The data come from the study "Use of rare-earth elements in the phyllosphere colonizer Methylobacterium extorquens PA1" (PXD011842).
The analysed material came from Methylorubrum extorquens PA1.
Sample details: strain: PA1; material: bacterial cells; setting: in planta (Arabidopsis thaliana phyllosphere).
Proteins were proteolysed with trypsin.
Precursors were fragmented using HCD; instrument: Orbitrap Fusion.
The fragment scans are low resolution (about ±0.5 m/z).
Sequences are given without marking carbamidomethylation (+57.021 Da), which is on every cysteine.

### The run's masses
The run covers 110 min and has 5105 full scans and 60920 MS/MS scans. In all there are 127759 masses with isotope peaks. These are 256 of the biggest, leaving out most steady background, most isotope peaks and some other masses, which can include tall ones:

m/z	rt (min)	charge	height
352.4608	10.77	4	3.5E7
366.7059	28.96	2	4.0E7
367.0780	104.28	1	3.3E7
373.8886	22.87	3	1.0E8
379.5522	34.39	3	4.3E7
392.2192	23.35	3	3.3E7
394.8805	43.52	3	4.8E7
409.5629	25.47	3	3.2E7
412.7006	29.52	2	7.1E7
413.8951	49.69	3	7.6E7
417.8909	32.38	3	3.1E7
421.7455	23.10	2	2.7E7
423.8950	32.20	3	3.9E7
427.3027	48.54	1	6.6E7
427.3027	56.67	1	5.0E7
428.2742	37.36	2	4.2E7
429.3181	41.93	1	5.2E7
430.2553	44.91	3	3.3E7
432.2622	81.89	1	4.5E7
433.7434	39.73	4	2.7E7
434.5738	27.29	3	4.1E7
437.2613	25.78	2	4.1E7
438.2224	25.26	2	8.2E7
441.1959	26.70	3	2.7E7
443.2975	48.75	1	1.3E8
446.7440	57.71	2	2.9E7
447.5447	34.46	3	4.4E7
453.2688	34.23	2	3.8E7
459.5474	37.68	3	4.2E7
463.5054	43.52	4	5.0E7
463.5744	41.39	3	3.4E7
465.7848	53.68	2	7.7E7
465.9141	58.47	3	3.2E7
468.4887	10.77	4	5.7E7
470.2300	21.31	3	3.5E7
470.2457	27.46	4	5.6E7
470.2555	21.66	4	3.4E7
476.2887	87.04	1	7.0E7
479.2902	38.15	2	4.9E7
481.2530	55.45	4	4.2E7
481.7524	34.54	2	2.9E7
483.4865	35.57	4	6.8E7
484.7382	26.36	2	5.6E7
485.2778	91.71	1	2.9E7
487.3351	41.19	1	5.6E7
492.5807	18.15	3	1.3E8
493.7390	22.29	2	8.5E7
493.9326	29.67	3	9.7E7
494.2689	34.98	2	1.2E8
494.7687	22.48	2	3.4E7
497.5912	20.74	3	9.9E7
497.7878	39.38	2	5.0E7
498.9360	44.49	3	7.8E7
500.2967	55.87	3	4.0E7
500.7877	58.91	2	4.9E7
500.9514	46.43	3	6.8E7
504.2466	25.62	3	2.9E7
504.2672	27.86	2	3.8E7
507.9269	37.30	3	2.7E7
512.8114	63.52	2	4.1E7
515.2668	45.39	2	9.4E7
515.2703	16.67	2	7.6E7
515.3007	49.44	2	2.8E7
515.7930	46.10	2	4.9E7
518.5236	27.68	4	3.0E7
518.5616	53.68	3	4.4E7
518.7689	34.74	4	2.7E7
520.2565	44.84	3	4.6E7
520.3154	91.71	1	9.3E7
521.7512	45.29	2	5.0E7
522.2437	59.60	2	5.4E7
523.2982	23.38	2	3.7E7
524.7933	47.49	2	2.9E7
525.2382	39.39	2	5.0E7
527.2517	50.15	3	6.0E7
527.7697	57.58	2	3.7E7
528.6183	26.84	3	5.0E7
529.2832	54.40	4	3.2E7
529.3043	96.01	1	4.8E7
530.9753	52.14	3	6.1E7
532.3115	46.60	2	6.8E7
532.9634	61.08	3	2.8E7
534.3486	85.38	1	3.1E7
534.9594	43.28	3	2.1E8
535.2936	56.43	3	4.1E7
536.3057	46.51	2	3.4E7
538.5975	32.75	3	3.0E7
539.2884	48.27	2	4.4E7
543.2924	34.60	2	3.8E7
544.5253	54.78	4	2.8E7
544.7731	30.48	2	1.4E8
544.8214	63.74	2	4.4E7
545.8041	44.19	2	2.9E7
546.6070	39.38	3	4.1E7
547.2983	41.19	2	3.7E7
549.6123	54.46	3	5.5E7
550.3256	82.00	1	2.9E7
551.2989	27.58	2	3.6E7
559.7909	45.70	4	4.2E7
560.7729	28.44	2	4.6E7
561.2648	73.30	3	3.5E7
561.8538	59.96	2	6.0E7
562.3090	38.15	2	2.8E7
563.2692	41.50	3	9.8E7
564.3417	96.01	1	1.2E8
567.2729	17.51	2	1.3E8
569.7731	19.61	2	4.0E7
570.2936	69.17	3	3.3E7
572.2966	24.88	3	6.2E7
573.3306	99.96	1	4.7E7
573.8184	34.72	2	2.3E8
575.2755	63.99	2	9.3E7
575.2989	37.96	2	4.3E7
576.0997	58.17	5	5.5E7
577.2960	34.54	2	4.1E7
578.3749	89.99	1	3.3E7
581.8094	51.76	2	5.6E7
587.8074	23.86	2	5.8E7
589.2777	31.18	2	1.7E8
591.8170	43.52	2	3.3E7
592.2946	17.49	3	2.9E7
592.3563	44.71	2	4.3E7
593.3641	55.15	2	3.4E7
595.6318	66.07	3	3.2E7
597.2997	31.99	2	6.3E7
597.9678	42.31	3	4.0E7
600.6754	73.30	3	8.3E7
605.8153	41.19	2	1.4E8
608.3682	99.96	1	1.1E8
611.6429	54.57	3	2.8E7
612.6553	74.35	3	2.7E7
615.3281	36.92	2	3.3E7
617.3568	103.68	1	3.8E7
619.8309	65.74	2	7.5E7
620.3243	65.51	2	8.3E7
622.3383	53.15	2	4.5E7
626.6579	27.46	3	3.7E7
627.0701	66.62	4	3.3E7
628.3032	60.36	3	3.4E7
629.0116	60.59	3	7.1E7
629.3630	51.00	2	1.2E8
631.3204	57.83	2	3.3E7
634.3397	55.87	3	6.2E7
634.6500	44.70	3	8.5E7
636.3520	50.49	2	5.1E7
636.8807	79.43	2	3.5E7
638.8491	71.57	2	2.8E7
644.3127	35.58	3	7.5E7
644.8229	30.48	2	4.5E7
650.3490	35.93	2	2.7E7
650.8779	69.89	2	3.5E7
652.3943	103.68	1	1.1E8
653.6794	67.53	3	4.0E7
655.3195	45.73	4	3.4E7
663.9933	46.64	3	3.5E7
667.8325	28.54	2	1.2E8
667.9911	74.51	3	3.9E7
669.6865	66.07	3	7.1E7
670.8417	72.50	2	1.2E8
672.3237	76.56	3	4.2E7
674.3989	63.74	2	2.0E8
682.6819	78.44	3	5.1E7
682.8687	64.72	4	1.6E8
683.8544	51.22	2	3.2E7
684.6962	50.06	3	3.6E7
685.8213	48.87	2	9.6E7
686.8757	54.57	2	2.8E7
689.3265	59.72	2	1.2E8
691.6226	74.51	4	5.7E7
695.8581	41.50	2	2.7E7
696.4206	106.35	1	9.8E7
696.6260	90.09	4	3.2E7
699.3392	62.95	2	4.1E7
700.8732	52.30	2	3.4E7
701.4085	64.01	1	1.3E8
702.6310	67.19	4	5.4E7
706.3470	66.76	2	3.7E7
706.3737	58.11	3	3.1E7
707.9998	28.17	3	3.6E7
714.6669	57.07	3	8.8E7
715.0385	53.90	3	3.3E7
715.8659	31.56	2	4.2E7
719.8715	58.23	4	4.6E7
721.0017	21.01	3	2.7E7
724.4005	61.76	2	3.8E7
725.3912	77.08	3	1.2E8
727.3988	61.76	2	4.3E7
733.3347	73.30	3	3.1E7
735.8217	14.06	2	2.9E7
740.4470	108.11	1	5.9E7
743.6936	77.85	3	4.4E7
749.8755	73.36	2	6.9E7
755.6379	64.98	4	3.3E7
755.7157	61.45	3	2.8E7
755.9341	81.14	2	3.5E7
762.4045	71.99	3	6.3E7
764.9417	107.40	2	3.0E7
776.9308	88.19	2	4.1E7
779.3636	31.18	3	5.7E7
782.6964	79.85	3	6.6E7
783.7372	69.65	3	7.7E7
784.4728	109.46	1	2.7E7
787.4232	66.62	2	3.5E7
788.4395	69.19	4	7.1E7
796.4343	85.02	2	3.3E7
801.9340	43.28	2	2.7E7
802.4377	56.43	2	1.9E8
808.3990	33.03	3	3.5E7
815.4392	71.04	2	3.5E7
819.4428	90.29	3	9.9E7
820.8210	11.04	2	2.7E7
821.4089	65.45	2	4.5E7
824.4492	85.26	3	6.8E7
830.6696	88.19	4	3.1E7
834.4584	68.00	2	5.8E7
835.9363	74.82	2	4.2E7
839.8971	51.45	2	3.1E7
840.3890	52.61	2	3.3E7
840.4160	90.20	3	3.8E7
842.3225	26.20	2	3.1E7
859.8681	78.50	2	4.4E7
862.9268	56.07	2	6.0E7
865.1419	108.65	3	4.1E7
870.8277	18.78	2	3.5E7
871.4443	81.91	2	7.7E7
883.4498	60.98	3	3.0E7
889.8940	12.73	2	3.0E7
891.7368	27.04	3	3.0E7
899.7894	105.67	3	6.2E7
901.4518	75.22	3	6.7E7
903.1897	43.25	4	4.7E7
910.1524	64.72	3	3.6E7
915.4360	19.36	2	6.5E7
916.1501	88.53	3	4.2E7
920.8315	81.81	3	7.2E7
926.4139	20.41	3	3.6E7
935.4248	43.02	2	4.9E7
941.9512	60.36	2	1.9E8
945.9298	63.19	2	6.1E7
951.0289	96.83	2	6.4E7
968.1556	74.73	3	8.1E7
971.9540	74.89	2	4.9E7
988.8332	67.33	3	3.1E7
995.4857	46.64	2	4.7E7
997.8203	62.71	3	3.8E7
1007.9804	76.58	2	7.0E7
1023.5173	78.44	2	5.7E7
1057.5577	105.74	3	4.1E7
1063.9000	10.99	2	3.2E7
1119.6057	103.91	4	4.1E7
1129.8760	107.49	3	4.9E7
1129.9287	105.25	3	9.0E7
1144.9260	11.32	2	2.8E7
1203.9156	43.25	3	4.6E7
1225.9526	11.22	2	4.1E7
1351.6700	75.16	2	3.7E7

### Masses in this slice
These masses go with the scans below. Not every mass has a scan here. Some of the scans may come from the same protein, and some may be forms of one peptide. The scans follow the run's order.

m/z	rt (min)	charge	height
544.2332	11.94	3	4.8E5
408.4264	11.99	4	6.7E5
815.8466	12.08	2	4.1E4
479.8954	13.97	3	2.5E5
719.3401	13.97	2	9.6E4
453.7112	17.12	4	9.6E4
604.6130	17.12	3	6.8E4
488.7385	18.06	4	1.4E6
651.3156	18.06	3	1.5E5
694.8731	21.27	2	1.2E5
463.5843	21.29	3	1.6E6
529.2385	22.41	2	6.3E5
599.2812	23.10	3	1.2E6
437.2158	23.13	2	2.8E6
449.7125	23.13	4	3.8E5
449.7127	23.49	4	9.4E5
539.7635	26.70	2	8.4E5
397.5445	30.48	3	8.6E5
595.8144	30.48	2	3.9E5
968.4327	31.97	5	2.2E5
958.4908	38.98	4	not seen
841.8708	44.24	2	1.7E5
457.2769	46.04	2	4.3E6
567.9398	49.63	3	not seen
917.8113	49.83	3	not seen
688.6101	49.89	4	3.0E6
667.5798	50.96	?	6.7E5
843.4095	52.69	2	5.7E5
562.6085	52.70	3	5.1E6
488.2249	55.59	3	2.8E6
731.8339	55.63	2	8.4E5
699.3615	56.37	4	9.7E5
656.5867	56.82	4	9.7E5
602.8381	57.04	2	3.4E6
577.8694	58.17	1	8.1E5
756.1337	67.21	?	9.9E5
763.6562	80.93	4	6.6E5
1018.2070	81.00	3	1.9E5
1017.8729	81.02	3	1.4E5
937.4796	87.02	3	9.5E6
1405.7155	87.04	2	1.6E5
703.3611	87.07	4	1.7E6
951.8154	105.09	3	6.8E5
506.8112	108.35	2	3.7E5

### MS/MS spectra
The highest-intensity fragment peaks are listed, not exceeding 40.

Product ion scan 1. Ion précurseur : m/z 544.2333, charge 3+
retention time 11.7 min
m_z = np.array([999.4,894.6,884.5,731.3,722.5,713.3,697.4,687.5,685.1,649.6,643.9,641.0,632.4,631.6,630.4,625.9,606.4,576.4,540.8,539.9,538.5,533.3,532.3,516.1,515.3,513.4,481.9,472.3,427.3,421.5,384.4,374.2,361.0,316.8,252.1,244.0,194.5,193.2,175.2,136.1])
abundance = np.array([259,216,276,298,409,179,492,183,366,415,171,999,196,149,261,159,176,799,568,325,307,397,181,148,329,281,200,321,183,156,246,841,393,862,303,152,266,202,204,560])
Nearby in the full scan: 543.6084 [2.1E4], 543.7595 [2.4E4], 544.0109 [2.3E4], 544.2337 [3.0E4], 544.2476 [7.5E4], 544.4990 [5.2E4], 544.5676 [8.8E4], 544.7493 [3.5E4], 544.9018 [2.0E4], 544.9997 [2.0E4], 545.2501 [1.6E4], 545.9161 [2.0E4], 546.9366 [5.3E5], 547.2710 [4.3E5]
Peptide matches:
1. GYGGRDYDDEDRGR, 90%
Fragment matches: y1 175.2, y3^2+ 194.5, y4^2+ 252.1, y5 632.4, y5^2+ 316.8, y6^2+ 374.2, y8^2+ 513.4, b6 606.4, b8 884.5, b9 999.4, a2 193.2, precursor-H2O^3+ 538.5, imm(Y) 136.1

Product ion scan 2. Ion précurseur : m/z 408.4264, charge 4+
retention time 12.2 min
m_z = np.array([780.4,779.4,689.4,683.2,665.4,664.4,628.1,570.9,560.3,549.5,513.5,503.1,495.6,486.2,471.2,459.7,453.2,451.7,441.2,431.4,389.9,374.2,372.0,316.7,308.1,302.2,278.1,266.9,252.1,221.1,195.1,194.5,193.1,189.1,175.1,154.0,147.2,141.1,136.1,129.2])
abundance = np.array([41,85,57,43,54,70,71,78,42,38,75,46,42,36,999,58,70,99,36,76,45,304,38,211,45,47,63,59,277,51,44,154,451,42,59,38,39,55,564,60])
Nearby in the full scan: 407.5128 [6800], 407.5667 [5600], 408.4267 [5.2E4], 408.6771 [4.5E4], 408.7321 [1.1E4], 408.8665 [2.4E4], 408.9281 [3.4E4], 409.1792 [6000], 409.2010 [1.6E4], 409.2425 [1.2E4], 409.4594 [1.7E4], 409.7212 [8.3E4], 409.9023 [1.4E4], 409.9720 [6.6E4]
Same neutral mass as scan 1, in a different charge state. Shared peaks include that scan's y1, y3^2+, y4^2+, y5^2+, y6^2+ and y8^2+.
Peptide matches:
1. GYGGRDYDDEDRGR, 99%
Fragment matches: y1 175.1, y3^2+ 194.5, y4^2+ 252.1, y5^2+ 316.7, y6^2+ 374.2, y8^2+ 513.5, y9^2+ 570.9, y12^3+ 471.2, b2 221.1, b3 278.1, a2 193.1, imm(Y) 136.1

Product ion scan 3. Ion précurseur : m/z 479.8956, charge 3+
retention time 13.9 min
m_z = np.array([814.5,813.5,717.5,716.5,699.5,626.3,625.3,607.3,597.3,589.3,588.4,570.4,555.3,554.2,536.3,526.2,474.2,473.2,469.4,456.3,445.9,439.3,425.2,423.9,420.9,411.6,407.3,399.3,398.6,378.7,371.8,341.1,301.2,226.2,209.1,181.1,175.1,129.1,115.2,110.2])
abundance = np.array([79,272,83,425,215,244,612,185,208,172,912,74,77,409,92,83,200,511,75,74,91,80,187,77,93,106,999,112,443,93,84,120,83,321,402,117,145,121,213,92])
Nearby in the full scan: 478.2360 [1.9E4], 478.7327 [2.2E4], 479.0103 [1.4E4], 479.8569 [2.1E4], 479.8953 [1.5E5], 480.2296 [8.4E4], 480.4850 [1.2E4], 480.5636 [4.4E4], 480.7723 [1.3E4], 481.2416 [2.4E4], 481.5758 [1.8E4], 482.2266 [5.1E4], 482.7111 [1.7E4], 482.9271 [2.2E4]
Peptide matches:
1. HASEEAPQDGQLR, 99%
Fragment matches: y1 175.1, y4 473.2, y5 588.4, y6 716.5, y7 813.5, y7^2+ 407.3, b2 209.1, b4 425.2, b5 554.2, b6 625.3, y3-NH3 399.3, y4-NH3 456.3, y5-H2O 570.4, b5-H2O 536.3, b6-H2O 607.3, a2 181.1, a5 526.2, y4 13C 474.2, b5 13C 555.3, y5 13C 589.3, b6 13C 626.3, y6 13C 717.5, y7 13C 814.5

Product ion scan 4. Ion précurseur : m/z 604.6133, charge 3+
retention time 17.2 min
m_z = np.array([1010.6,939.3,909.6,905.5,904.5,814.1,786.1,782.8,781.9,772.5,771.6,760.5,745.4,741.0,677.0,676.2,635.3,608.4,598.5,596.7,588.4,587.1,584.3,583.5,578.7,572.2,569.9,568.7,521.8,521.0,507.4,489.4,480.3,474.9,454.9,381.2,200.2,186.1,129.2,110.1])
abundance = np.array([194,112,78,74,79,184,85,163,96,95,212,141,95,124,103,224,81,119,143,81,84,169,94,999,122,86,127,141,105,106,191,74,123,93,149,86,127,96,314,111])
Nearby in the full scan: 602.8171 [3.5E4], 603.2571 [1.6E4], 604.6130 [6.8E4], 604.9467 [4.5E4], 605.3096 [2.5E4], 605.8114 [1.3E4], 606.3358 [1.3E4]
Peptide matches:
1. RGQM(ox)ESGAAHYQTFGR, 90%
Fragment matches: y4 480.3, y5 608.4, y6 771.6, y7^2+ 454.9, b4 489.4, b9 904.5, b7-NH3 745.4, b14-H2O^2+ 781.9, a1 129.2, imm(H) 110.1, y6 13C 772.5

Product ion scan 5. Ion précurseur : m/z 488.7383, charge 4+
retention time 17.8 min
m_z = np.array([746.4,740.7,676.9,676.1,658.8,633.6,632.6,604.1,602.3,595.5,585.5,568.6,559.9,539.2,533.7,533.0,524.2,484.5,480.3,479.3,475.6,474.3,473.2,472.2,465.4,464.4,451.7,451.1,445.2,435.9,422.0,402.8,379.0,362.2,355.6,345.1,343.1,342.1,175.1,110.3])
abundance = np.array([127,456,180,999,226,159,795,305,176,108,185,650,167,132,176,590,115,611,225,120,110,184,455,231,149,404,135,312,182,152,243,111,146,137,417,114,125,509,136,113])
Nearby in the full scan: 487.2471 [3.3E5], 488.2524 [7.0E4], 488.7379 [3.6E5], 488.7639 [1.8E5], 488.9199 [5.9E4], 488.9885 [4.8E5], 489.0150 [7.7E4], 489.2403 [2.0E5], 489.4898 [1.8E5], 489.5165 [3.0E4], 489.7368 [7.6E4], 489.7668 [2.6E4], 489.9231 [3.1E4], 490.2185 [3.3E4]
Peptide matches:
1. RGQMESGAAHYQTFGRR, 99%
Fragment matches: y1 175.1, y7^2+ 464.4, y8^2+ 533.0, y8^3+ 355.6, y9^2+ 568.6, y10^2+ 604.1, y11^2+ 632.6, y11^3+ 422.0, y12^2+ 676.1, y12^3+ 451.1, y13^2+ 740.7, b3 342.1, b4 473.2, b5 602.3, b6^2+ 345.1, b12^2+ 658.8, b9-H2O^2+ 435.9, b7 or y6-H2O 746.4, precursor-H2O^4+ 484.5, imm(H) 110.3, b4 13C 474.3

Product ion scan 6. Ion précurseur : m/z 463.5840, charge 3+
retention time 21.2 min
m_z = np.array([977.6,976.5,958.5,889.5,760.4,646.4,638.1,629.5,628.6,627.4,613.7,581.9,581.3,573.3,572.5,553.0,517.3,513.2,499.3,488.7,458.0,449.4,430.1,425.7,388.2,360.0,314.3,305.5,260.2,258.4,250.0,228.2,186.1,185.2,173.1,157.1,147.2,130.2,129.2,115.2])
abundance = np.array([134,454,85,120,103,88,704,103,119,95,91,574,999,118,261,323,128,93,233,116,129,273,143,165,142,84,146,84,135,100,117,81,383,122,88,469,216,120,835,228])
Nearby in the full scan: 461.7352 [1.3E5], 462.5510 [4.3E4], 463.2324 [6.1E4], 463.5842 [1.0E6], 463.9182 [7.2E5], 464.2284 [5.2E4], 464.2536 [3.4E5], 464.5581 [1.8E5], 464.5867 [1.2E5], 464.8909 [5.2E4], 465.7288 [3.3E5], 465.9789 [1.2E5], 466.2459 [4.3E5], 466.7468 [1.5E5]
Peptide matches:
1. (carb)-ALGKSEDEQKLK, 90%
Fragment matches: y1 147.2, y2 260.2, y6 760.4, y7 889.5, y8 976.5, y8^2+ 488.7, y9^2+ 553.0, y10^2+ 581.3, y11^2+ 638.1, y11^3+ 425.7, b1 115.2, b2 228.2, y1-H2O 129.2, y4-NH3 499.3, y5-H2O 627.4, y8-H2O 958.5, y10-H2O^2+ 572.5, y3 or y10^3+ 388.2, precursor-H2O^3+ 458.0, y8 13C 977.6

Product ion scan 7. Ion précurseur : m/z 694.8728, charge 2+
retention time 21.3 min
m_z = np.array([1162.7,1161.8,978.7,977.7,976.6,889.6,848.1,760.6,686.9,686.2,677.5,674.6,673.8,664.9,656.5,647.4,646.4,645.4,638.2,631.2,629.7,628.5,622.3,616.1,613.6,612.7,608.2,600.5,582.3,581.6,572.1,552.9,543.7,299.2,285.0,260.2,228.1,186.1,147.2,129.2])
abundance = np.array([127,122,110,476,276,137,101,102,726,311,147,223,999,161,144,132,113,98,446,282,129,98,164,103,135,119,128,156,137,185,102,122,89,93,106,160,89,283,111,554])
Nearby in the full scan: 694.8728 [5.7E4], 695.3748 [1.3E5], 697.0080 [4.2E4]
The same neutral mass as scan 6, in a different charge state and at about the same time. Shared peaks include scan 6's y1, y2, y6, y7, y8, y9^2+, y10^2+ and y11^2+.
Peptide matches:
1. (carb)-ALGKSEDEQKLK, 85%
Fragment matches: y1 147.2, y2 260.2, y5 645.4, y6 760.6, y7 889.6, y8 976.6, y9^2+ 552.9, y10 1161.8, y10^2+ 581.6, y11^2+ 638.2, b2 228.1, y1-H2O 129.2, y5-NH3 628.5, precursor-H2O^2+ 686.2

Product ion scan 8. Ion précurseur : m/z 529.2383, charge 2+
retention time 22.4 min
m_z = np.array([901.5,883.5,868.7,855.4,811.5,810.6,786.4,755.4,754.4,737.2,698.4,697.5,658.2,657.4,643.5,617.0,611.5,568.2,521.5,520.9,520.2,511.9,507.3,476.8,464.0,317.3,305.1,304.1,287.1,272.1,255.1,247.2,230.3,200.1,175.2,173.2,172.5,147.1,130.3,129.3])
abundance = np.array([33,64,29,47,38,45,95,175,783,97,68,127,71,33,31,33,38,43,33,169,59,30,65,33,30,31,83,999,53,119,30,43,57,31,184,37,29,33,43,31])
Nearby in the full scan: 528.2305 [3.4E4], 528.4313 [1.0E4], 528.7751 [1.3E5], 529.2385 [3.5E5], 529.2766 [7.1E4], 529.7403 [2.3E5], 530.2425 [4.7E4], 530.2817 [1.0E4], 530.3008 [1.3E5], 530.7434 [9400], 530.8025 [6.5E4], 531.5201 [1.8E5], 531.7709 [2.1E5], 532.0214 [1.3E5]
Peptide matches:
1. RDYGFDER, 99%
Fragment matches: y1 175.2, y2 304.1, y6 786.4, y7 901.5, b2 272.1, b6 754.4, y2-NH3 287.1, b2-NH3 255.1, b6-NH3 737.2, a7 855.4, b6 13C 755.4

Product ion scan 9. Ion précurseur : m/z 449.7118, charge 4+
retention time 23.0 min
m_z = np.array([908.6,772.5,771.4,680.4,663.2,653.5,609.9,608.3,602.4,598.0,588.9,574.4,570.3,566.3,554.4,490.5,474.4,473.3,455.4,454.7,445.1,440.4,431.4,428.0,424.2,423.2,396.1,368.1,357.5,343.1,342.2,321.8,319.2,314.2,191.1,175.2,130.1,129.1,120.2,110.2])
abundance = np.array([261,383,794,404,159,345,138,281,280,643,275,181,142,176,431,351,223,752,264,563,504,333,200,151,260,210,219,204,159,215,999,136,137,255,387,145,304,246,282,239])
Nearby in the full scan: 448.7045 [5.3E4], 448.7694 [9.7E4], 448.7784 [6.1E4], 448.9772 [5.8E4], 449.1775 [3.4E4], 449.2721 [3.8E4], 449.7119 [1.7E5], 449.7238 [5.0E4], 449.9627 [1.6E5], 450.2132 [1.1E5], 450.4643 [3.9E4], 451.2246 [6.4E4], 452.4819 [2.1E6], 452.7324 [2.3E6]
Relative to scan 4, this peptide measures about 16.00 Da lighter. Shared peaks include scan 4's y5, y6 and y7^2+. Moved by the same mass: scan 4's b4 to 473.3.
Peptide matches:
1. RGQMESGAAHYQTFGR, 99%
Fragment matches: y1 175.2, y5 608.3, y6 771.4, y7^2+ 454.7, y8^2+ 490.5, y10^2+ 554.4, y11^2+ 598.0, b3 342.2, b4 473.3, b5 602.4, y11-H2O^2+ 588.9, a1 129.1, a3 314.2, imm(H) 110.2, imm(F) 120.2, b4 13C 474.4, y6 13C 772.5

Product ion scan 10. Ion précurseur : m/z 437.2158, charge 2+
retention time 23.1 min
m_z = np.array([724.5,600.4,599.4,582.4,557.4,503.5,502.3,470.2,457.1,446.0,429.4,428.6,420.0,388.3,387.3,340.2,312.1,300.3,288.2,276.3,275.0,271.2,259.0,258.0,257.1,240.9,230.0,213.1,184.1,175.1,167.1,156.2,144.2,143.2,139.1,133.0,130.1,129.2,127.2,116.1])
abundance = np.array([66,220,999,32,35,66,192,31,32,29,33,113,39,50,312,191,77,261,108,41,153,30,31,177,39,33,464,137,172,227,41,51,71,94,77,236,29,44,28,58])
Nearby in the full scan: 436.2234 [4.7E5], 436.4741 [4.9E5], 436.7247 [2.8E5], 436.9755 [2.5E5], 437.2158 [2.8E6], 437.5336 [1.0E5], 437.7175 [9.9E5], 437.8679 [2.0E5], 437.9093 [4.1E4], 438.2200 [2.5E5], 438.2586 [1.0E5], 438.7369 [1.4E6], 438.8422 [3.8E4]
Peptide matches:
1. CNPDVLR, 99%
Fragment matches: y1 175.1, y2 288.2, y3 387.3, y4 502.3, y5 599.4, y5^2+ 300.3, b2 275.0, y2-NH3 271.2, y5-NH3 582.4, b2-H2O 257.1, b2-NH3 258.0, b4-NH3 470.2, a1 133.0, y3 13C 388.3, y4 13C 503.5, y5 13C 600.4

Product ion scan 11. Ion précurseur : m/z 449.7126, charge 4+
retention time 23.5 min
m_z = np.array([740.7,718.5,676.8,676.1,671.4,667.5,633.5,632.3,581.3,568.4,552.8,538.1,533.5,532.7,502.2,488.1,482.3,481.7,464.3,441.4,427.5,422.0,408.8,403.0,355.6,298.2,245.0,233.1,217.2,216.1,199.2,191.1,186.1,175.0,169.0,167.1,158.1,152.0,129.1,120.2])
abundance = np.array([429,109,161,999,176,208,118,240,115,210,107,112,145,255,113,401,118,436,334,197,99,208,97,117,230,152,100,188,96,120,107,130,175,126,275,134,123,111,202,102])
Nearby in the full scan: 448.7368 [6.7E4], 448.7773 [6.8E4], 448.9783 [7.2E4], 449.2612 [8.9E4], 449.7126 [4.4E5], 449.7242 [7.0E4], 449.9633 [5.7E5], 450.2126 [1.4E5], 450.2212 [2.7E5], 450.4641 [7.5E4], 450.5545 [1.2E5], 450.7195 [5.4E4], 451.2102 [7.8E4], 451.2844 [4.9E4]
Compared with scan 5, this peptide measures about 156.10 Da lighter. Shared peaks include that scan's y1, y7^2+, y8^2+, y9^2+, y11^2+, y12^2+ and y13^2+. Moved by the same mass: that scan's b3 to 186.1 (b2 here).
Peptide matches:
1. GQMESGAAHYQTFGRR, 99%
Fragment matches: y1 175.0, y7^2+ 464.3, y8^2+ 532.7, y9^2+ 568.4, y11^2+ 632.3, y12^2+ 676.1, y13^2+ 740.7, b2 186.1, b2-NH3 169.0, a2 or y1-NH3 158.1, imm(F) 120.2

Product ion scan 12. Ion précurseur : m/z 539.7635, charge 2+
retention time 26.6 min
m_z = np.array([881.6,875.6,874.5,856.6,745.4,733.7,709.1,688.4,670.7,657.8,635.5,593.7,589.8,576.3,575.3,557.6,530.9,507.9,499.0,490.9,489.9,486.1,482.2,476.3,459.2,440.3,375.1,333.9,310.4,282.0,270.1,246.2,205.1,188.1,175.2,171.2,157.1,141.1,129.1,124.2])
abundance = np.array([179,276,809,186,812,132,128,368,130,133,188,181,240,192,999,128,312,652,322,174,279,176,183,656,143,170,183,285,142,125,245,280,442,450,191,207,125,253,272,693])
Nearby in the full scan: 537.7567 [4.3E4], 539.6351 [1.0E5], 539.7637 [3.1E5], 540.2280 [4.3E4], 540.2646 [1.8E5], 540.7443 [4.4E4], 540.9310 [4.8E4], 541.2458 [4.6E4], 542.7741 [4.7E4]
Peptide matches:
1. GM(ox)EGLVTEAR, 99%
Fragment matches: y1 175.2, y2 246.2, y3 375.1, y4 476.3, y5 575.3, y6 688.4, y7 745.4, y8 874.5, b2 205.1, b3 333.9, y1-H2O 157.1, y4-NH3 459.2, b5-H2O 486.1, precursor-H2O^2+ 530.9, y5 13C 576.3, y8 13C 875.6

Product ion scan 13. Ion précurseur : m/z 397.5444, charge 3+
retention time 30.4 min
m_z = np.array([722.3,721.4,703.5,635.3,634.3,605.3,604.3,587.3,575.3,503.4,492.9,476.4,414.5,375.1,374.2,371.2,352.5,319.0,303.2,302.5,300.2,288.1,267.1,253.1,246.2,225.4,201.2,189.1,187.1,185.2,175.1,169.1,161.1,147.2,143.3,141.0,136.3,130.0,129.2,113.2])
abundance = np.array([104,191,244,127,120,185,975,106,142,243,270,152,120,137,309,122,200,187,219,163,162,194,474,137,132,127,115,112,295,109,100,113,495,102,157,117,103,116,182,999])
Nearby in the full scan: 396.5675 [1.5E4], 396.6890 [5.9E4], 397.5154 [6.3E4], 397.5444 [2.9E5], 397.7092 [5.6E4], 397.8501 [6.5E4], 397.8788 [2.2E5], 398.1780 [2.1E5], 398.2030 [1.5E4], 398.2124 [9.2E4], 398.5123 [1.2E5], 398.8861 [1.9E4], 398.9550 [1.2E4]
Peptide matches:
1. GMEGLVTEARK, 99%
Fragment matches: y1 147.2, y2 303.2, y3 374.2, y4 503.4, y5 604.3, y6 703.5, y6^2+ 352.5, b2 189.1, b6 587.3, a2 161.1, y5 13C 605.3

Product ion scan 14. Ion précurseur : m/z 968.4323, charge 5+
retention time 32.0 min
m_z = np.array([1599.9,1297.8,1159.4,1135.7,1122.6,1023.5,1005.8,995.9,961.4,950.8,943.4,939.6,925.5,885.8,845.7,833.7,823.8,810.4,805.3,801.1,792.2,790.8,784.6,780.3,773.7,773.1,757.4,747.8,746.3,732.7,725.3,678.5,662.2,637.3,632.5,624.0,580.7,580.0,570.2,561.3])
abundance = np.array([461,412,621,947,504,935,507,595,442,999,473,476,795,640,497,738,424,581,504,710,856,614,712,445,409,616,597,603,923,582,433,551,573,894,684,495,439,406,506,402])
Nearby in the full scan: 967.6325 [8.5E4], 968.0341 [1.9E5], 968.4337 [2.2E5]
Peptide matches: no confident match

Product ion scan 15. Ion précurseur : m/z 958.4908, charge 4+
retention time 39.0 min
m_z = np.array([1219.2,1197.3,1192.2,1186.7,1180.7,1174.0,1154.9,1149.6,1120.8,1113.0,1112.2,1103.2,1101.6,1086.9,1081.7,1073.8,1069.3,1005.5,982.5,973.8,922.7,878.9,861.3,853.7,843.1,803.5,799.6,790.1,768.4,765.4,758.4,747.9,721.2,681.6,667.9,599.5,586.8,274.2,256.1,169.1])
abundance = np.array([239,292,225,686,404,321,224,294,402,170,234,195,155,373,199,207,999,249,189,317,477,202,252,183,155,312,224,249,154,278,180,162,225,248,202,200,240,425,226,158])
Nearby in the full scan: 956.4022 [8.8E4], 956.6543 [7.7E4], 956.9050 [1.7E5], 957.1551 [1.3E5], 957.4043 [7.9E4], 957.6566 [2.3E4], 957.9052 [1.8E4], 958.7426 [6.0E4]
Peptide matches: unidentified

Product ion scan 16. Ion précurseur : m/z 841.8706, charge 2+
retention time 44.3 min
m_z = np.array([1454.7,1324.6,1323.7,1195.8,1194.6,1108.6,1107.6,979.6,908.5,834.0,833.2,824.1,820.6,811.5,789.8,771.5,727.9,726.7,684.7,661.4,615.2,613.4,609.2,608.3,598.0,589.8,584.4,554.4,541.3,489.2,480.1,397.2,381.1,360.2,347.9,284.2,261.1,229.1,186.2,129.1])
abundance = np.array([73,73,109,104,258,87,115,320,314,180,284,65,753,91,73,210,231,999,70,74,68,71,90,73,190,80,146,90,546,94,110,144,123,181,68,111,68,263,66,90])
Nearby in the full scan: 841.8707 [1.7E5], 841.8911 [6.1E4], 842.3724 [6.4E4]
Compared with scan 9, the neutral mass is about 113.09 Da lighter. The peaks in common include that scan's y5, y6, y10^2+ and y11^2+. Moved by the same mass: scan 9's b3 to 229.1 (b2 here), b4 to 360.2 (b3 here), b5 to 489.2 (b4 here).
Peptide matches:
1. (carb)-GQMESGAAHYQTFGR, 85%
Fragment matches: y4 480.1, y5 608.3, y6 771.5, y7 908.5, y8 979.6, y10 1107.6, y10^2+ 554.4, y11 1194.6, y11^2+ 598.0, y12 1323.7, y13 1454.7, b2 229.1, b3 360.2, b4 489.2, b13^2+ 726.7, b6-H2O 615.2, precursor-H2O^2+ 833.2, y10 13C 1108.6, y11 13C 1195.8, y12 13C 1324.6

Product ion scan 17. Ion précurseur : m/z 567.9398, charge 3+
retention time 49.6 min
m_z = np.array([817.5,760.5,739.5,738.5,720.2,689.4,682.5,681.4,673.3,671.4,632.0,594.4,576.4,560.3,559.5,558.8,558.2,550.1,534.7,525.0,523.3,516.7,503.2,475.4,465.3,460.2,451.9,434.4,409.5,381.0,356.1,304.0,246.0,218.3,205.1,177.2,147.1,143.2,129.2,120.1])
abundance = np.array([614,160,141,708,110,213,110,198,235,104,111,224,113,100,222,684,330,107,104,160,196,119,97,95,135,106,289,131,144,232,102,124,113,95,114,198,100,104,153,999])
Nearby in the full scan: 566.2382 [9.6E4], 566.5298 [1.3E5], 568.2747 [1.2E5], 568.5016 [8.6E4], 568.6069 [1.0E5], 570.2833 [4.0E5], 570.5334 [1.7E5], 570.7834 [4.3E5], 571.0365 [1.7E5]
Peptide matches:
1. M(ox)AHYGLAGFGSAAAYAK, 99%
Fragment matches: y1 147.1, y2 218.3, y5 523.3, y6 594.4, y7 681.4, y8 738.5, b3 356.1, b6 689.4, b7 760.5, b7^2+ 381.0, b8 817.5, b8^2+ 409.5, y1-H2O 129.2, b6-H2O 671.4, y9-H2O^2+ or y4-H2O 434.4, y6-H2O or b5 576.4, imm(F) 120.1, y7 13C 682.5, y8 13C 739.5

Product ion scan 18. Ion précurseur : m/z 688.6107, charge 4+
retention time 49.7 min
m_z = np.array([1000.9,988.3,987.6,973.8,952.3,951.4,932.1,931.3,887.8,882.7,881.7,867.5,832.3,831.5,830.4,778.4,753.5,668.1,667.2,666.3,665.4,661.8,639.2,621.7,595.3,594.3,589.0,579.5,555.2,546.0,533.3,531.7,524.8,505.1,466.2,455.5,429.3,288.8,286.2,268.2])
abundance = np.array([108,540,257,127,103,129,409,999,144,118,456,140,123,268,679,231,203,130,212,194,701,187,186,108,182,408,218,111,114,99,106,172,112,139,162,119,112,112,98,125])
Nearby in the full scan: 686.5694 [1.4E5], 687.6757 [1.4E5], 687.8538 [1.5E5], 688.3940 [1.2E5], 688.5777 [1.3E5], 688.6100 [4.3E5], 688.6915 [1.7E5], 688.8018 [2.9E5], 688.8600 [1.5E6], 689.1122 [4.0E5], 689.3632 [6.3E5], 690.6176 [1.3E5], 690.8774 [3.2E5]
Peptide matches:
1. KHASEEAPQDGQLRDVVIIAQYQR, 90%
Fragment matches: y3 466.2, y4 594.3, y5 665.4, y6 778.4, y14^2+ 830.4, y15^2+ 887.8, y16^2+ 951.4, y17^3+ 667.2, b7 753.5, b15^3+ 555.2, b16^2+ 881.7, b17^2+ 931.3, b18^2+ 987.6, y2-NH3 286.2, y4 13C 595.3, y5 13C 666.3

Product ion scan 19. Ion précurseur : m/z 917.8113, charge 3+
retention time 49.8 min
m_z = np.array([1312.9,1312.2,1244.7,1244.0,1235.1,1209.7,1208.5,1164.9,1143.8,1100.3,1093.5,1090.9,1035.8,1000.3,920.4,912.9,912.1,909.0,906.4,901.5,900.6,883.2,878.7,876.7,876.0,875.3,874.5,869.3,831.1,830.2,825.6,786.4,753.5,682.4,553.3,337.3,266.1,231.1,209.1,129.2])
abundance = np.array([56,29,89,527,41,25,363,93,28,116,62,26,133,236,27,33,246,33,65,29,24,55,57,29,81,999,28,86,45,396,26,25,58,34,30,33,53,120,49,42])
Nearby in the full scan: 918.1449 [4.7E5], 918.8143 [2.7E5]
Peptide matches:
1. KHASEEAPQDGQLRDVVIIAQYQR, 90%
Fragment matches: y14^2+ 830.2, y17^2+ 1000.3, y18^2+ 1035.8, y19^2+ 1100.3, y20^2+ 1164.9, y21^2+ 1208.5, y22^2+ 1244.0, y23^2+ 1312.2, y23^3+ 875.3, b2 266.1, b3 337.3, b5 553.3, b6 682.4, b7 753.5, b10 1093.5, b21^2+ 1143.8, y7-NH3 874.5, y15-H2O^2+ 878.7, y23-H2O^3+ 869.3, precursor-H2O^3+ 912.1

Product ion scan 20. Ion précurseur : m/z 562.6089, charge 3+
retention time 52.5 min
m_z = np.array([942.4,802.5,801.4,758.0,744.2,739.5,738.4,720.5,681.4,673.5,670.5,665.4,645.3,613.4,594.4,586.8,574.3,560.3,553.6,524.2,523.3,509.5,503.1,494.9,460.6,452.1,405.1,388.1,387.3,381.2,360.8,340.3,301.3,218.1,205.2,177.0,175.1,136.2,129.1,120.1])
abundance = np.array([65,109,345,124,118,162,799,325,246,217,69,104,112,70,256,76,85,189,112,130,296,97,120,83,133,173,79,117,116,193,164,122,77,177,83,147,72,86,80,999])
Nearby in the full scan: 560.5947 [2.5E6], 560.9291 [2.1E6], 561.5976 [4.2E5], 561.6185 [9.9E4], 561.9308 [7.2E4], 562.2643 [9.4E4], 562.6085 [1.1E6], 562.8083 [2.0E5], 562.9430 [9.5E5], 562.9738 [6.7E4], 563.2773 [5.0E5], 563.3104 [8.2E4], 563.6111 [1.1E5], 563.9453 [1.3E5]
Against scan 17, this peptide measures about 15.99 Da lighter. The peaks in common include scan 17's y2, y5, y6, y7 and y8. Shifted by that mass: that scan's b3 to 340.3, b6 to 673.5, b7 to 744.2, b8 to 801.4.
Peptide matches:
1. MAHYGLAGFGSAAAYAK, 99%
Fragment matches: y2 218.1, y3 381.2, y4 452.1, y5 523.3, y6 594.4, y7 681.4, y8 738.4, y10 942.4, b3 340.3, b5 560.3, b6 673.5, b7 744.2, b8 801.4, y1-H2O 129.1, y8-H2O^2+ 360.8, a2 175.1, b4 or b10^2+ 503.1, imm(F) 120.1, imm(Y) 136.2, y5 13C 524.2, y8 13C 739.5, b8 13C 802.5

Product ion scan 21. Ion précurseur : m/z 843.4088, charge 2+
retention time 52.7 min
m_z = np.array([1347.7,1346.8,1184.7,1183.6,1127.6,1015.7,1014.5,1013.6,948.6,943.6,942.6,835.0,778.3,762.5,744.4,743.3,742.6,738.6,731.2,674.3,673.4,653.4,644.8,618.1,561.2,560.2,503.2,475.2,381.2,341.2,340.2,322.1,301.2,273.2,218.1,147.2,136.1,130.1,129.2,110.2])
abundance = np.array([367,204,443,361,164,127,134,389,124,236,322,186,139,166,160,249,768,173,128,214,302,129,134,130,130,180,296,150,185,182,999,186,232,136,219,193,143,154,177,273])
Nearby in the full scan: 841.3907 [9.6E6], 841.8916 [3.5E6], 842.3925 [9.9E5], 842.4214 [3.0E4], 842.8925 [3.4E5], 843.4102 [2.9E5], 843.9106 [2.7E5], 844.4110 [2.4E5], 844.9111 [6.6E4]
Same neutral mass as scan 20, at another charge and at about the same time. Recurring here: that scan's b3, b5, b6, y2, y3, y8 and y10.
Peptide matches:
1. MAHYGLAGFGSAAAYAK, 99%
Fragment matches: y1 147.2, y2 218.1, y3 381.2, y8 738.6, y10 942.6, y11 1013.6, y13 1183.6, y14 1346.8, y15^2+ 742.6, y16^2+ 778.3, b3 340.2, b4 503.2, b5 560.2, b6 673.4, b9 948.6, b14^2+ 653.4, y1-H2O 129.2, b3-H2O 322.1, a4 475.2, imm(H) 110.2, imm(Y) 136.1, y10 13C 943.6, y11 13C 1014.5

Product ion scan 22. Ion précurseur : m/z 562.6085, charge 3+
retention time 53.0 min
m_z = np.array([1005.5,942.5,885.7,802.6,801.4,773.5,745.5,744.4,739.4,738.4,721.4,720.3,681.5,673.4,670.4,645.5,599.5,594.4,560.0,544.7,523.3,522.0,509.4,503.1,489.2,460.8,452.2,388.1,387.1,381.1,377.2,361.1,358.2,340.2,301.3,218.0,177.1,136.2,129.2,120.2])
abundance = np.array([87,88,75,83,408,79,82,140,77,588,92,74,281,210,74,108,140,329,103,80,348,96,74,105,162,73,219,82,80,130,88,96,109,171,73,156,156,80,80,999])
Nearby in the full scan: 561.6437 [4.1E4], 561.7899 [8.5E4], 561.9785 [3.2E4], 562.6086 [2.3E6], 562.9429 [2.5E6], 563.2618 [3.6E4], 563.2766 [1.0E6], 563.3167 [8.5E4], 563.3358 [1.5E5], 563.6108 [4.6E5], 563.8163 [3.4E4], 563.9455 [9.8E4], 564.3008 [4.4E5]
Same neutral mass as scan 21, in a different charge state and at about the same time. The peaks in common include that scan's b3, b6, y8 and y10.
Peptide matches:
1. MAHYGLAGFGSAAAYAK, 99%
Fragment matches: y4 452.2, y5 523.3, y6 594.4, y7 681.5, y8 738.4, y9 885.7, y10 942.5, b3 340.2, b6 673.4, b7 744.4, b8 801.4, b10 1005.5, y1-H2O 129.2, y8-H2O 720.3, y8-NH3 721.4, b4 or b10^2+ 503.1, imm(F) 120.2, imm(Y) 136.2, y8 13C 739.4, b7 13C 745.5, b8 13C 802.6

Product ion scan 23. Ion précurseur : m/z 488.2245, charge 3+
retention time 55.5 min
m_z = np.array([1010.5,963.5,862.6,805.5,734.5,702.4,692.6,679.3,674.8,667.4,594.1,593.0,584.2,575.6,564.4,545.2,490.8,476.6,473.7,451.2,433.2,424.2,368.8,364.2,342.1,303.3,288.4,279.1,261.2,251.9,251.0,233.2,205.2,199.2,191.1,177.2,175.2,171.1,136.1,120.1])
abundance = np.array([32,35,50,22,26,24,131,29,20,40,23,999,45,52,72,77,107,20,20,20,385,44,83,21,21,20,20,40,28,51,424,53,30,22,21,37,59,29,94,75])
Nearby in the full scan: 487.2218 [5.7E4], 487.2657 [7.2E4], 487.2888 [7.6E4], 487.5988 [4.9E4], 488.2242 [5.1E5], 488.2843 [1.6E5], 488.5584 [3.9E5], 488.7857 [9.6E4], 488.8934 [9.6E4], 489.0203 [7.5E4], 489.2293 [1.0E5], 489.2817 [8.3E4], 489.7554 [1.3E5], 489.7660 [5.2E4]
Peptide matches:
1. DYGFDEREYLR, 99%
Fragment matches: y1 175.2, y3 451.2, y5^2+ 368.8, y7^2+ 490.8, y8^2+ 564.4, y9^2+ 593.0, b2 279.1, b6^2+ 364.2, b2-H2O 261.2, a2 251.0, y6^2+ or y3-H2O 433.2, imm(F) 120.1, imm(Y) 136.1

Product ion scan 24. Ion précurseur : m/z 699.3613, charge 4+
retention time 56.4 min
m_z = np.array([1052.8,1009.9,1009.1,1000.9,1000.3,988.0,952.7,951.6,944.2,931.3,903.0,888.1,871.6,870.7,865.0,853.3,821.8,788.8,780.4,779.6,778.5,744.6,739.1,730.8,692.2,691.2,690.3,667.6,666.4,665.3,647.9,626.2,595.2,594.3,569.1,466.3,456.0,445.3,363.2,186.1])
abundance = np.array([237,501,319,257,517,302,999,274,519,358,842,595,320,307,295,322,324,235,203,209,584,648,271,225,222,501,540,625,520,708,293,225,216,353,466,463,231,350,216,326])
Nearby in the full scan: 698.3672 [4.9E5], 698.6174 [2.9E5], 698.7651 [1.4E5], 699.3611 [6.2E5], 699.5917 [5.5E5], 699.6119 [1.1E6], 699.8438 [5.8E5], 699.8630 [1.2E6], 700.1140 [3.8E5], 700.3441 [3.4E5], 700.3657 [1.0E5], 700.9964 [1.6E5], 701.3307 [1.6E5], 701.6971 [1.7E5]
Peptide matches: no reliable match

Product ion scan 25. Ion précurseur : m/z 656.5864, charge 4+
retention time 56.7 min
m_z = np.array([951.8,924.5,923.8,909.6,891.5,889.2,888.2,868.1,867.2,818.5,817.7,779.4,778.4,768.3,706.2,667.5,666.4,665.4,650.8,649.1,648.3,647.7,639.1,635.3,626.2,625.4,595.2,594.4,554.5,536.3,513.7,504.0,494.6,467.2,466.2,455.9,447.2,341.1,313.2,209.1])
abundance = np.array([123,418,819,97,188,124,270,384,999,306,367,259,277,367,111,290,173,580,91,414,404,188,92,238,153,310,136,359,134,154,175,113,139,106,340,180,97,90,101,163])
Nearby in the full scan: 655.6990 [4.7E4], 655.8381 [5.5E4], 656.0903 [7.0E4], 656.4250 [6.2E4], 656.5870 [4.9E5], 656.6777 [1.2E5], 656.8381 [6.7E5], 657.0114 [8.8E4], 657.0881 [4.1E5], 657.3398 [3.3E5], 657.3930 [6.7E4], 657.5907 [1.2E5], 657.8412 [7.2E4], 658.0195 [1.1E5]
Against scan 18, the neutral mass is about 128.10 Da lighter. The peaks in common include scan 18's y3, y4, y5, y6 and y16^2+. Moved by the same mass, divided by the ion's charge: scan 18's b7 to 625.4 (b6 here), b16^2+ to 817.7 (b15^2+ here), b17^2+ to 867.2 (b16^2+ here), b18^2+ to 923.8 (b17^2+ here).
Peptide matches:
1. HASEEAPQDGQLRDVVIIAQYQR, 99%
Fragment matches: y3 466.2, y4 594.4, y5 665.4, y6 778.4, y7 891.5, y16^2+ 951.8, b2 209.1, b6 625.4, b6^2+ 313.2, b14^2+ 768.3, b15^2+ 817.7, b16^2+ 867.2, b17^2+ 923.8, b5-H2O 536.3, y3 13C 467.2, y4 13C 595.2, b6 13C 626.2, y5 13C 666.4

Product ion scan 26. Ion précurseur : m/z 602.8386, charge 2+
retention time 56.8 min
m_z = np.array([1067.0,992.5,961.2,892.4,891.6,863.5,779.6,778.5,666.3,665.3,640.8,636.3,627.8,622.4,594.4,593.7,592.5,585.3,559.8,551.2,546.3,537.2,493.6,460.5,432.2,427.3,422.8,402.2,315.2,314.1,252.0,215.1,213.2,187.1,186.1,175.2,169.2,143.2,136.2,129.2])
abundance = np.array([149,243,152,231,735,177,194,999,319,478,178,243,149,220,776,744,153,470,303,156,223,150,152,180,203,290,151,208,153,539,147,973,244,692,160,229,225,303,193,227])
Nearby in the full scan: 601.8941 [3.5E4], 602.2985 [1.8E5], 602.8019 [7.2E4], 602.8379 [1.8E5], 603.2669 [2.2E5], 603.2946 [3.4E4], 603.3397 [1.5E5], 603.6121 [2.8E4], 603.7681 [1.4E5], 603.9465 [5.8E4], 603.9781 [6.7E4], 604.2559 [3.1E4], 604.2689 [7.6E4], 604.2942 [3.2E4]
Against scan 25, this peptide measures about 1418.65 Da lighter. Shared peaks include scan 25's y5, y6 and y7.
Peptide matches:
1. DVVIIAQYQR, 99%
Fragment matches: y1 175.2, y5 665.3, y6 778.5, y7 891.6, b2 215.1, b3 314.1, b4 427.3, a2 187.1, precursor-H2O^2+ 593.7, imm(Y) 136.2, y6 13C 779.6, y7 13C 892.4

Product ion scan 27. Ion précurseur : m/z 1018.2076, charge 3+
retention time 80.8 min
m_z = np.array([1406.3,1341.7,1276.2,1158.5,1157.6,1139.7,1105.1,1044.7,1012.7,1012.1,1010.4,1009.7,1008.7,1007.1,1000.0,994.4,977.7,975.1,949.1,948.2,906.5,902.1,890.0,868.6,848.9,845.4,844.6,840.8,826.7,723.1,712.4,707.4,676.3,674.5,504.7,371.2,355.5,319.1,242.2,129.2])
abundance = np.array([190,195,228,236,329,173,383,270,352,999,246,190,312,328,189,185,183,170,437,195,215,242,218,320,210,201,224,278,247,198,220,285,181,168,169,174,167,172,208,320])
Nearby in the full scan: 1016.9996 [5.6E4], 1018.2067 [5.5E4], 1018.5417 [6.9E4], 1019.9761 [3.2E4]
Peptide matches:
1. LKQAVSEIYKGDEFASQLAEGLQQVATK as its M+1 isotope, 85%
Fragment matches: y3 319.1, y6 674.5, y8 844.6, y10 1044.7, y11 1157.6, y19^2+ 1010.4, y25^2+ 1341.7, b2 242.2, b15^2+ 840.8, b17^2+ 948.2, b20^2+ 1105.1, y1-H2O 129.2, y11-H2O or y21-H2O^2+ 1139.7, precursor-H2O^3+ 1012.1, y11 13C 1158.5

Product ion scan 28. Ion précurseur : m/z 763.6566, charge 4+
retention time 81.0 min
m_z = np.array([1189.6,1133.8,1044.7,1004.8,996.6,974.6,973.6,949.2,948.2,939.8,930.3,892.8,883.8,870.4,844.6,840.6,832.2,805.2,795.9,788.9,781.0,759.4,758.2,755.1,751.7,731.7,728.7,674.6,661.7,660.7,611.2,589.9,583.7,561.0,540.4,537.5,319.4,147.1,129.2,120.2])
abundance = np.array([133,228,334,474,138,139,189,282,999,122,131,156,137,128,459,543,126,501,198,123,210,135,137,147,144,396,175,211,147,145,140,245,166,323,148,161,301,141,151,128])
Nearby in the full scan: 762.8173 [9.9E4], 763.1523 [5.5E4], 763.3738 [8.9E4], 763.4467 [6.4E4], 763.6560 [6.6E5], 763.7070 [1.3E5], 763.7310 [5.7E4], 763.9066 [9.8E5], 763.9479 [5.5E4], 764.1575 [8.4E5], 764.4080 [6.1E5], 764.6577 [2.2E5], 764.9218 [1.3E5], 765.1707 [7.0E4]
Peptide matches:
1. LKQAVSEIYKGDEFASQLAEGLQQVATK, 90%
Fragment matches: y1 147.1, y3 319.4, y6 674.6, y8 844.6, y9 973.6, y10 1044.7, b5 540.4, b13^2+ 731.7, b14^2+ 805.2, b15^2+ 840.6, b15^3+ 561.0, b16^3+ 589.9, b17^2+ 948.2, b18^2+ 1004.8, b22^2+ 1189.6, y1-H2O 129.2, y20^3+ or a7 728.7, y15^2+ or b14-H2O^2+ 795.9, imm(F) 120.2, y9 13C 974.6

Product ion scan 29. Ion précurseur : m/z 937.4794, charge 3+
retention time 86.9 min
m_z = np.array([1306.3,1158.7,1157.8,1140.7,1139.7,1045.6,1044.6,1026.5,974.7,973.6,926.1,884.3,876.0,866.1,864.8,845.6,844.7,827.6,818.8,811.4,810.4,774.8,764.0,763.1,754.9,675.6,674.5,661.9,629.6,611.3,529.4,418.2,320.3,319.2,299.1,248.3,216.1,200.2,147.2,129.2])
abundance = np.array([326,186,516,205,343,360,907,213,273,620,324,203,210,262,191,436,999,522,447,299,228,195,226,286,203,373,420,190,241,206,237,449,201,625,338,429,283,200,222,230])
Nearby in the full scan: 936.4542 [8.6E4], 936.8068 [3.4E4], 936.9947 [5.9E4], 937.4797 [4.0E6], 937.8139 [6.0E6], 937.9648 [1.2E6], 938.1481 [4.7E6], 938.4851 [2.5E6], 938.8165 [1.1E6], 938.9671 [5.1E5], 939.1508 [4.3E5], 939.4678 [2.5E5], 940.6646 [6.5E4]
Relative to scan 28, the neutral mass is about 241.18 Da lighter. Recurring here: scan 28's y1, y3, y6, y8, y9 and y10. Moved by the same mass, divided by the ion's charge: that scan's b5 to 299.1 (b3 here), b17^2+ to 827.6 (b15^2+ here), b18^2+ to 884.3 (b16^2+ here).
Peptide matches:
1. QAVSEIYKGDEFASQLAEGLQQVATK, 90%
Fragment matches: y1 147.2, y2 248.3, y3 319.2, y4 418.2, y6 674.5, y8 844.7, y9 973.6, y10 1044.6, y11 1157.8, y24^2+ 1306.3, b2 200.2, b3 299.1, b15^2+ 827.6, b16^2+ 884.3, y1-H2O 129.2, y5-NH3 529.4, y10-H2O 1026.5, y11-H2O or y21-H2O^2+ 1139.7, y8 13C 845.6, y9 13C 974.7, y10 13C 1045.6, y11 13C 1158.7

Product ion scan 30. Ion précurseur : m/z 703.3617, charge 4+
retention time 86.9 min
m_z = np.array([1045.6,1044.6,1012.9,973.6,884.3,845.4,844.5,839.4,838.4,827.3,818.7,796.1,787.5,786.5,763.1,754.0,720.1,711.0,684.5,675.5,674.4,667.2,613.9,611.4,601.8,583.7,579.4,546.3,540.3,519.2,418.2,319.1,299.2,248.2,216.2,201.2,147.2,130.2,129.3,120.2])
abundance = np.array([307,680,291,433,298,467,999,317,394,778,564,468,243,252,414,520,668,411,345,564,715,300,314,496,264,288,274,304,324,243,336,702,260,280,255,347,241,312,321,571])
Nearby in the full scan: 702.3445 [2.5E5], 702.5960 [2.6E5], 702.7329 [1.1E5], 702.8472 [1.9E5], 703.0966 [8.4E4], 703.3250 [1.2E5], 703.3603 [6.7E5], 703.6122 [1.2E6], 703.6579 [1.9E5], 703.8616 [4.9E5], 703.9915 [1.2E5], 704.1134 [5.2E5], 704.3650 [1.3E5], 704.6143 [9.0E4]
Same neutral mass as scan 29, in a different charge state and at about the same time. Shared peaks include scan 29's y1, y2, y3, y4, y6, y8, y9 and y10.
Peptide matches:
1. QAVSEIYKGDEFASQLAEGLQQVATK, 99%
Fragment matches: y1 147.2, y2 248.2, y3 319.1, y4 418.2, y5 546.3, y6 674.4, y8 844.5, y9 973.6, y10 1044.6, y11^2+ 579.4, y15^2+ 796.1, y23^3+ 838.4, b3 299.2, b12^2+ 684.5, b13^2+ 720.1, b15^2+ 827.3, b16^2+ 884.3, b19^2+ 1012.9, b11-H2O^2+ 601.8, imm(F) 120.2, y8 13C 845.4, y10 13C 1045.6

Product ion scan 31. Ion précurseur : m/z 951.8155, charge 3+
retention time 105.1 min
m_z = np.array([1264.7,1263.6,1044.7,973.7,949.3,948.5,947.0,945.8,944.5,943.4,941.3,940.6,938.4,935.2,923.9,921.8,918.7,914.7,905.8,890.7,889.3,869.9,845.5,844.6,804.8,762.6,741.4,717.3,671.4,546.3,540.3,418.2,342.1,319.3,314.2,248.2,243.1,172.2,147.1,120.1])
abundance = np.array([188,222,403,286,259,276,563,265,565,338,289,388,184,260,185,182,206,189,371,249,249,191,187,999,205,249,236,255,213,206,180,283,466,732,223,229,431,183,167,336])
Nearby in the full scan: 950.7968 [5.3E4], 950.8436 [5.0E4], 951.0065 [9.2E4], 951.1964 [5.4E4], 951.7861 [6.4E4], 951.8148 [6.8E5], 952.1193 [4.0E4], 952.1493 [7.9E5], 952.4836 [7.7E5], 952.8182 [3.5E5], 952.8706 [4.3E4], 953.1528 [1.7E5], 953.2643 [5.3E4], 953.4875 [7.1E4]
Relative to scan 30, this peptide measures about 43.01 Da heavier. Recurring here: that scan's y1, y2, y3, y4, y5, y8, y9 and y10. Shifted by that mass, divided by the ion's charge: that scan's b3 to 342.1, b13^2+ to 741.4, b16^2+ to 905.8.
Peptide matches:
1. (carb)-QAVSEIYKGDEFASQLAEGLQQVATK, 90%
Fragment matches: y1 147.1, y2 248.2, y3 319.3, y4 418.2, y5 546.3, y8 844.6, y9 973.7, y10 1044.7, b1 172.2, b2 243.1, b3 342.1, b6 671.4, b11 1263.6, b13^2+ 741.4, b16^2+ 905.8, b17^2+ 941.3, b5-H2O 540.3, b8-H2O 944.5, a3 314.2, imm(F) 120.1, y8 13C 845.5, b11 13C 1264.7

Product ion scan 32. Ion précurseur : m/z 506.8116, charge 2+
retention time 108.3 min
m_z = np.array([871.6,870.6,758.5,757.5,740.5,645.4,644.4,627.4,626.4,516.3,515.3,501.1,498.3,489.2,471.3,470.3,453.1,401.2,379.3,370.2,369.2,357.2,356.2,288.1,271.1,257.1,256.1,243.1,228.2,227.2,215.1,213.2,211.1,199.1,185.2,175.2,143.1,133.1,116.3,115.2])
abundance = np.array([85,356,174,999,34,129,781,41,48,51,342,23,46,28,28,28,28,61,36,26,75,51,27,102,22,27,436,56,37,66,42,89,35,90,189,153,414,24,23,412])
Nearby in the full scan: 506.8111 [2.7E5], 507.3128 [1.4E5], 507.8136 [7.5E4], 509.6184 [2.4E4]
Peptide matches: none found

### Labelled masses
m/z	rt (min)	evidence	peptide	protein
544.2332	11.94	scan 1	GYGGRDYDDEDRGR	Uncharacterized protein (A0A1S1P1Z0)
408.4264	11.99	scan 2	GYGGRDYDDEDRGR	Uncharacterized protein (A0A1S1P1Z0)
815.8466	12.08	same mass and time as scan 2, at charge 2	GYGGRDYDDEDRGR	Uncharacterized protein (A0A1S1P1Z0)
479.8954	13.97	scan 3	HASEEAPQDGQLR	Ferritin-like domain-containing protein (A0A1P8QJF5)
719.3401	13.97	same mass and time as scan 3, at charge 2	HASEEAPQDGQLR	Ferritin-like domain-containing protein (A0A1P8QJF5)
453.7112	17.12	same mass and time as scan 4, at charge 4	RGQM(ox)ESGAAHYQTFGR	Uncharacterized protein (A0A1S1P1Z0)
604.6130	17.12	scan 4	RGQM(ox)ESGAAHYQTFGR	Uncharacterized protein (A0A1S1P1Z0)
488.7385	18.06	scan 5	RGQMESGAAHYQTFGRR	Uncharacterized protein (A0A1S1P1Z0)
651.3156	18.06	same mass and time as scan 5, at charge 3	RGQMESGAAHYQTFGRR	Uncharacterized protein (A0A1S1P1Z0)
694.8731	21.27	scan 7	(carb)-ALGKSEDEQKLK	Ferritin-like domain-containing protein (A0A1P8QJF5)
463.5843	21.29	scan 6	(carb)-ALGKSEDEQKLK	Ferritin-like domain-containing protein (A0A1P8QJF5)
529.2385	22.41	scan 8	RDYGFDER	Uncharacterized protein (A0A1S1P1Z0)
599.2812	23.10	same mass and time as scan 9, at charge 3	RGQMESGAAHYQTFGR	Uncharacterized protein (A0A1S1P1Z0)
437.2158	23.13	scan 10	CNPDVLR	Uncharacterized protein (A0A1S1P1Z0)
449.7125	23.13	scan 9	RGQMESGAAHYQTFGR	Uncharacterized protein (A0A1S1P1Z0)
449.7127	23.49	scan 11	GQMESGAAHYQTFGRR	Uncharacterized protein (A0A1S1P1Z0)
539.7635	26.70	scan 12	GM(ox)EGLVTEAR	Ferritin-like domain-containing protein (A0A1P8QJF5)
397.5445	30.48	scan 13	GMEGLVTEARK	Ferritin-like domain-containing protein (A0A1P8QJF5)
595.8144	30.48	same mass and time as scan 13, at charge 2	GMEGLVTEARK	Ferritin-like domain-containing protein (A0A1P8QJF5)
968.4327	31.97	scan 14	unknown	-
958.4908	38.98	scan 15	unknown	-
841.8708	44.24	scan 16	(carb)-GQMESGAAHYQTFGR	Uncharacterized protein (A0A1S1P1Z0)
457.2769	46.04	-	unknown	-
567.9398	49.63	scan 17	M(ox)AHYGLAGFGSAAAYAK	Ferritin-like domain-containing protein (A0A1P8QJF5)
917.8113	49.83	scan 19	KHASEEAPQDGQLRDVVIIAQYQR	Ferritin-like domain-containing protein (A0A1P8QJF5)
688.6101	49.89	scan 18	KHASEEAPQDGQLRDVVIIAQYQR	Ferritin-like domain-containing protein (A0A1P8QJF5)
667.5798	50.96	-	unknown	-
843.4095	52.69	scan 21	MAHYGLAGFGSAAAYAK	Ferritin-like domain-containing protein (A0A1P8QJF5)
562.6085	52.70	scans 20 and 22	MAHYGLAGFGSAAAYAK	Ferritin-like domain-containing protein (A0A1P8QJF5)
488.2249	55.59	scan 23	DYGFDEREYLR	Uncharacterized protein (A0A1S1P1Z0)
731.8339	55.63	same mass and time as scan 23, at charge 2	DYGFDEREYLR	Uncharacterized protein (A0A1S1P1Z0)
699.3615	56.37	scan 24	unknown	-
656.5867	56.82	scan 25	HASEEAPQDGQLRDVVIIAQYQR	Ferritin-like domain-containing protein (A0A1P8QJF5)
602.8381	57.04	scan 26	DVVIIAQYQR	Ferritin-like domain-containing protein (A0A1P8QJF5)
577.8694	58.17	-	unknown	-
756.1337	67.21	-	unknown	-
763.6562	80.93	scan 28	LKQAVSEIYKGDEFASQLAEGLQQVATK	Ferritin-like domain-containing protein (A0A1P8QJF5)
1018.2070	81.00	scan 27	LKQAVSEIYKGDEFASQLAEGLQQVATK as its M+1 isotope	Ferritin-like domain-containing protein (A0A1P8QJF5)
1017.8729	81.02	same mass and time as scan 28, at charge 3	LKQAVSEIYKGDEFASQLAEGLQQVATK	Ferritin-like domain-containing protein (A0A1P8QJF5)
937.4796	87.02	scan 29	QAVSEIYKGDEFASQLAEGLQQVATK	Ferritin-like domain-containing protein (A0A1P8QJF5)
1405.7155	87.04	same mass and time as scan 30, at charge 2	QAVSEIYKGDEFASQLAEGLQQVATK	Ferritin-like domain-containing protein (A0A1P8QJF5)
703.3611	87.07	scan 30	QAVSEIYKGDEFASQLAEGLQQVATK	Ferritin-like domain-containing protein (A0A1P8QJF5)
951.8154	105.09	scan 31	(carb)-QAVSEIYKGDEFASQLAEGLQQVATK	Ferritin-like domain-containing protein (A0A1P8QJF5)
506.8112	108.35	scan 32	unknown	-

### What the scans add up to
- Scans 1, 2, 4, 5, 8, 9, 10, 11, 16 and 23: 8 peptides of Uncharacterized protein (BK022_08540, A0A1S1P1Z0, Methylorubrum extorquens). These scans cover residues 39-52, 62-80 and 84-100 of its 107 residues.
- Scans 3, 6, 7, 12, 13, 17, 18, 19, 20, 21, 22, 25, 26, 27, 28, 29, 30 and 31: 10 peptides of Ferritin-like domain-containing protein (KEC54_06445, A0A1P8QJF5, Methylorubrum extorquens). These scans cover residues 77-165 of its 165 residues.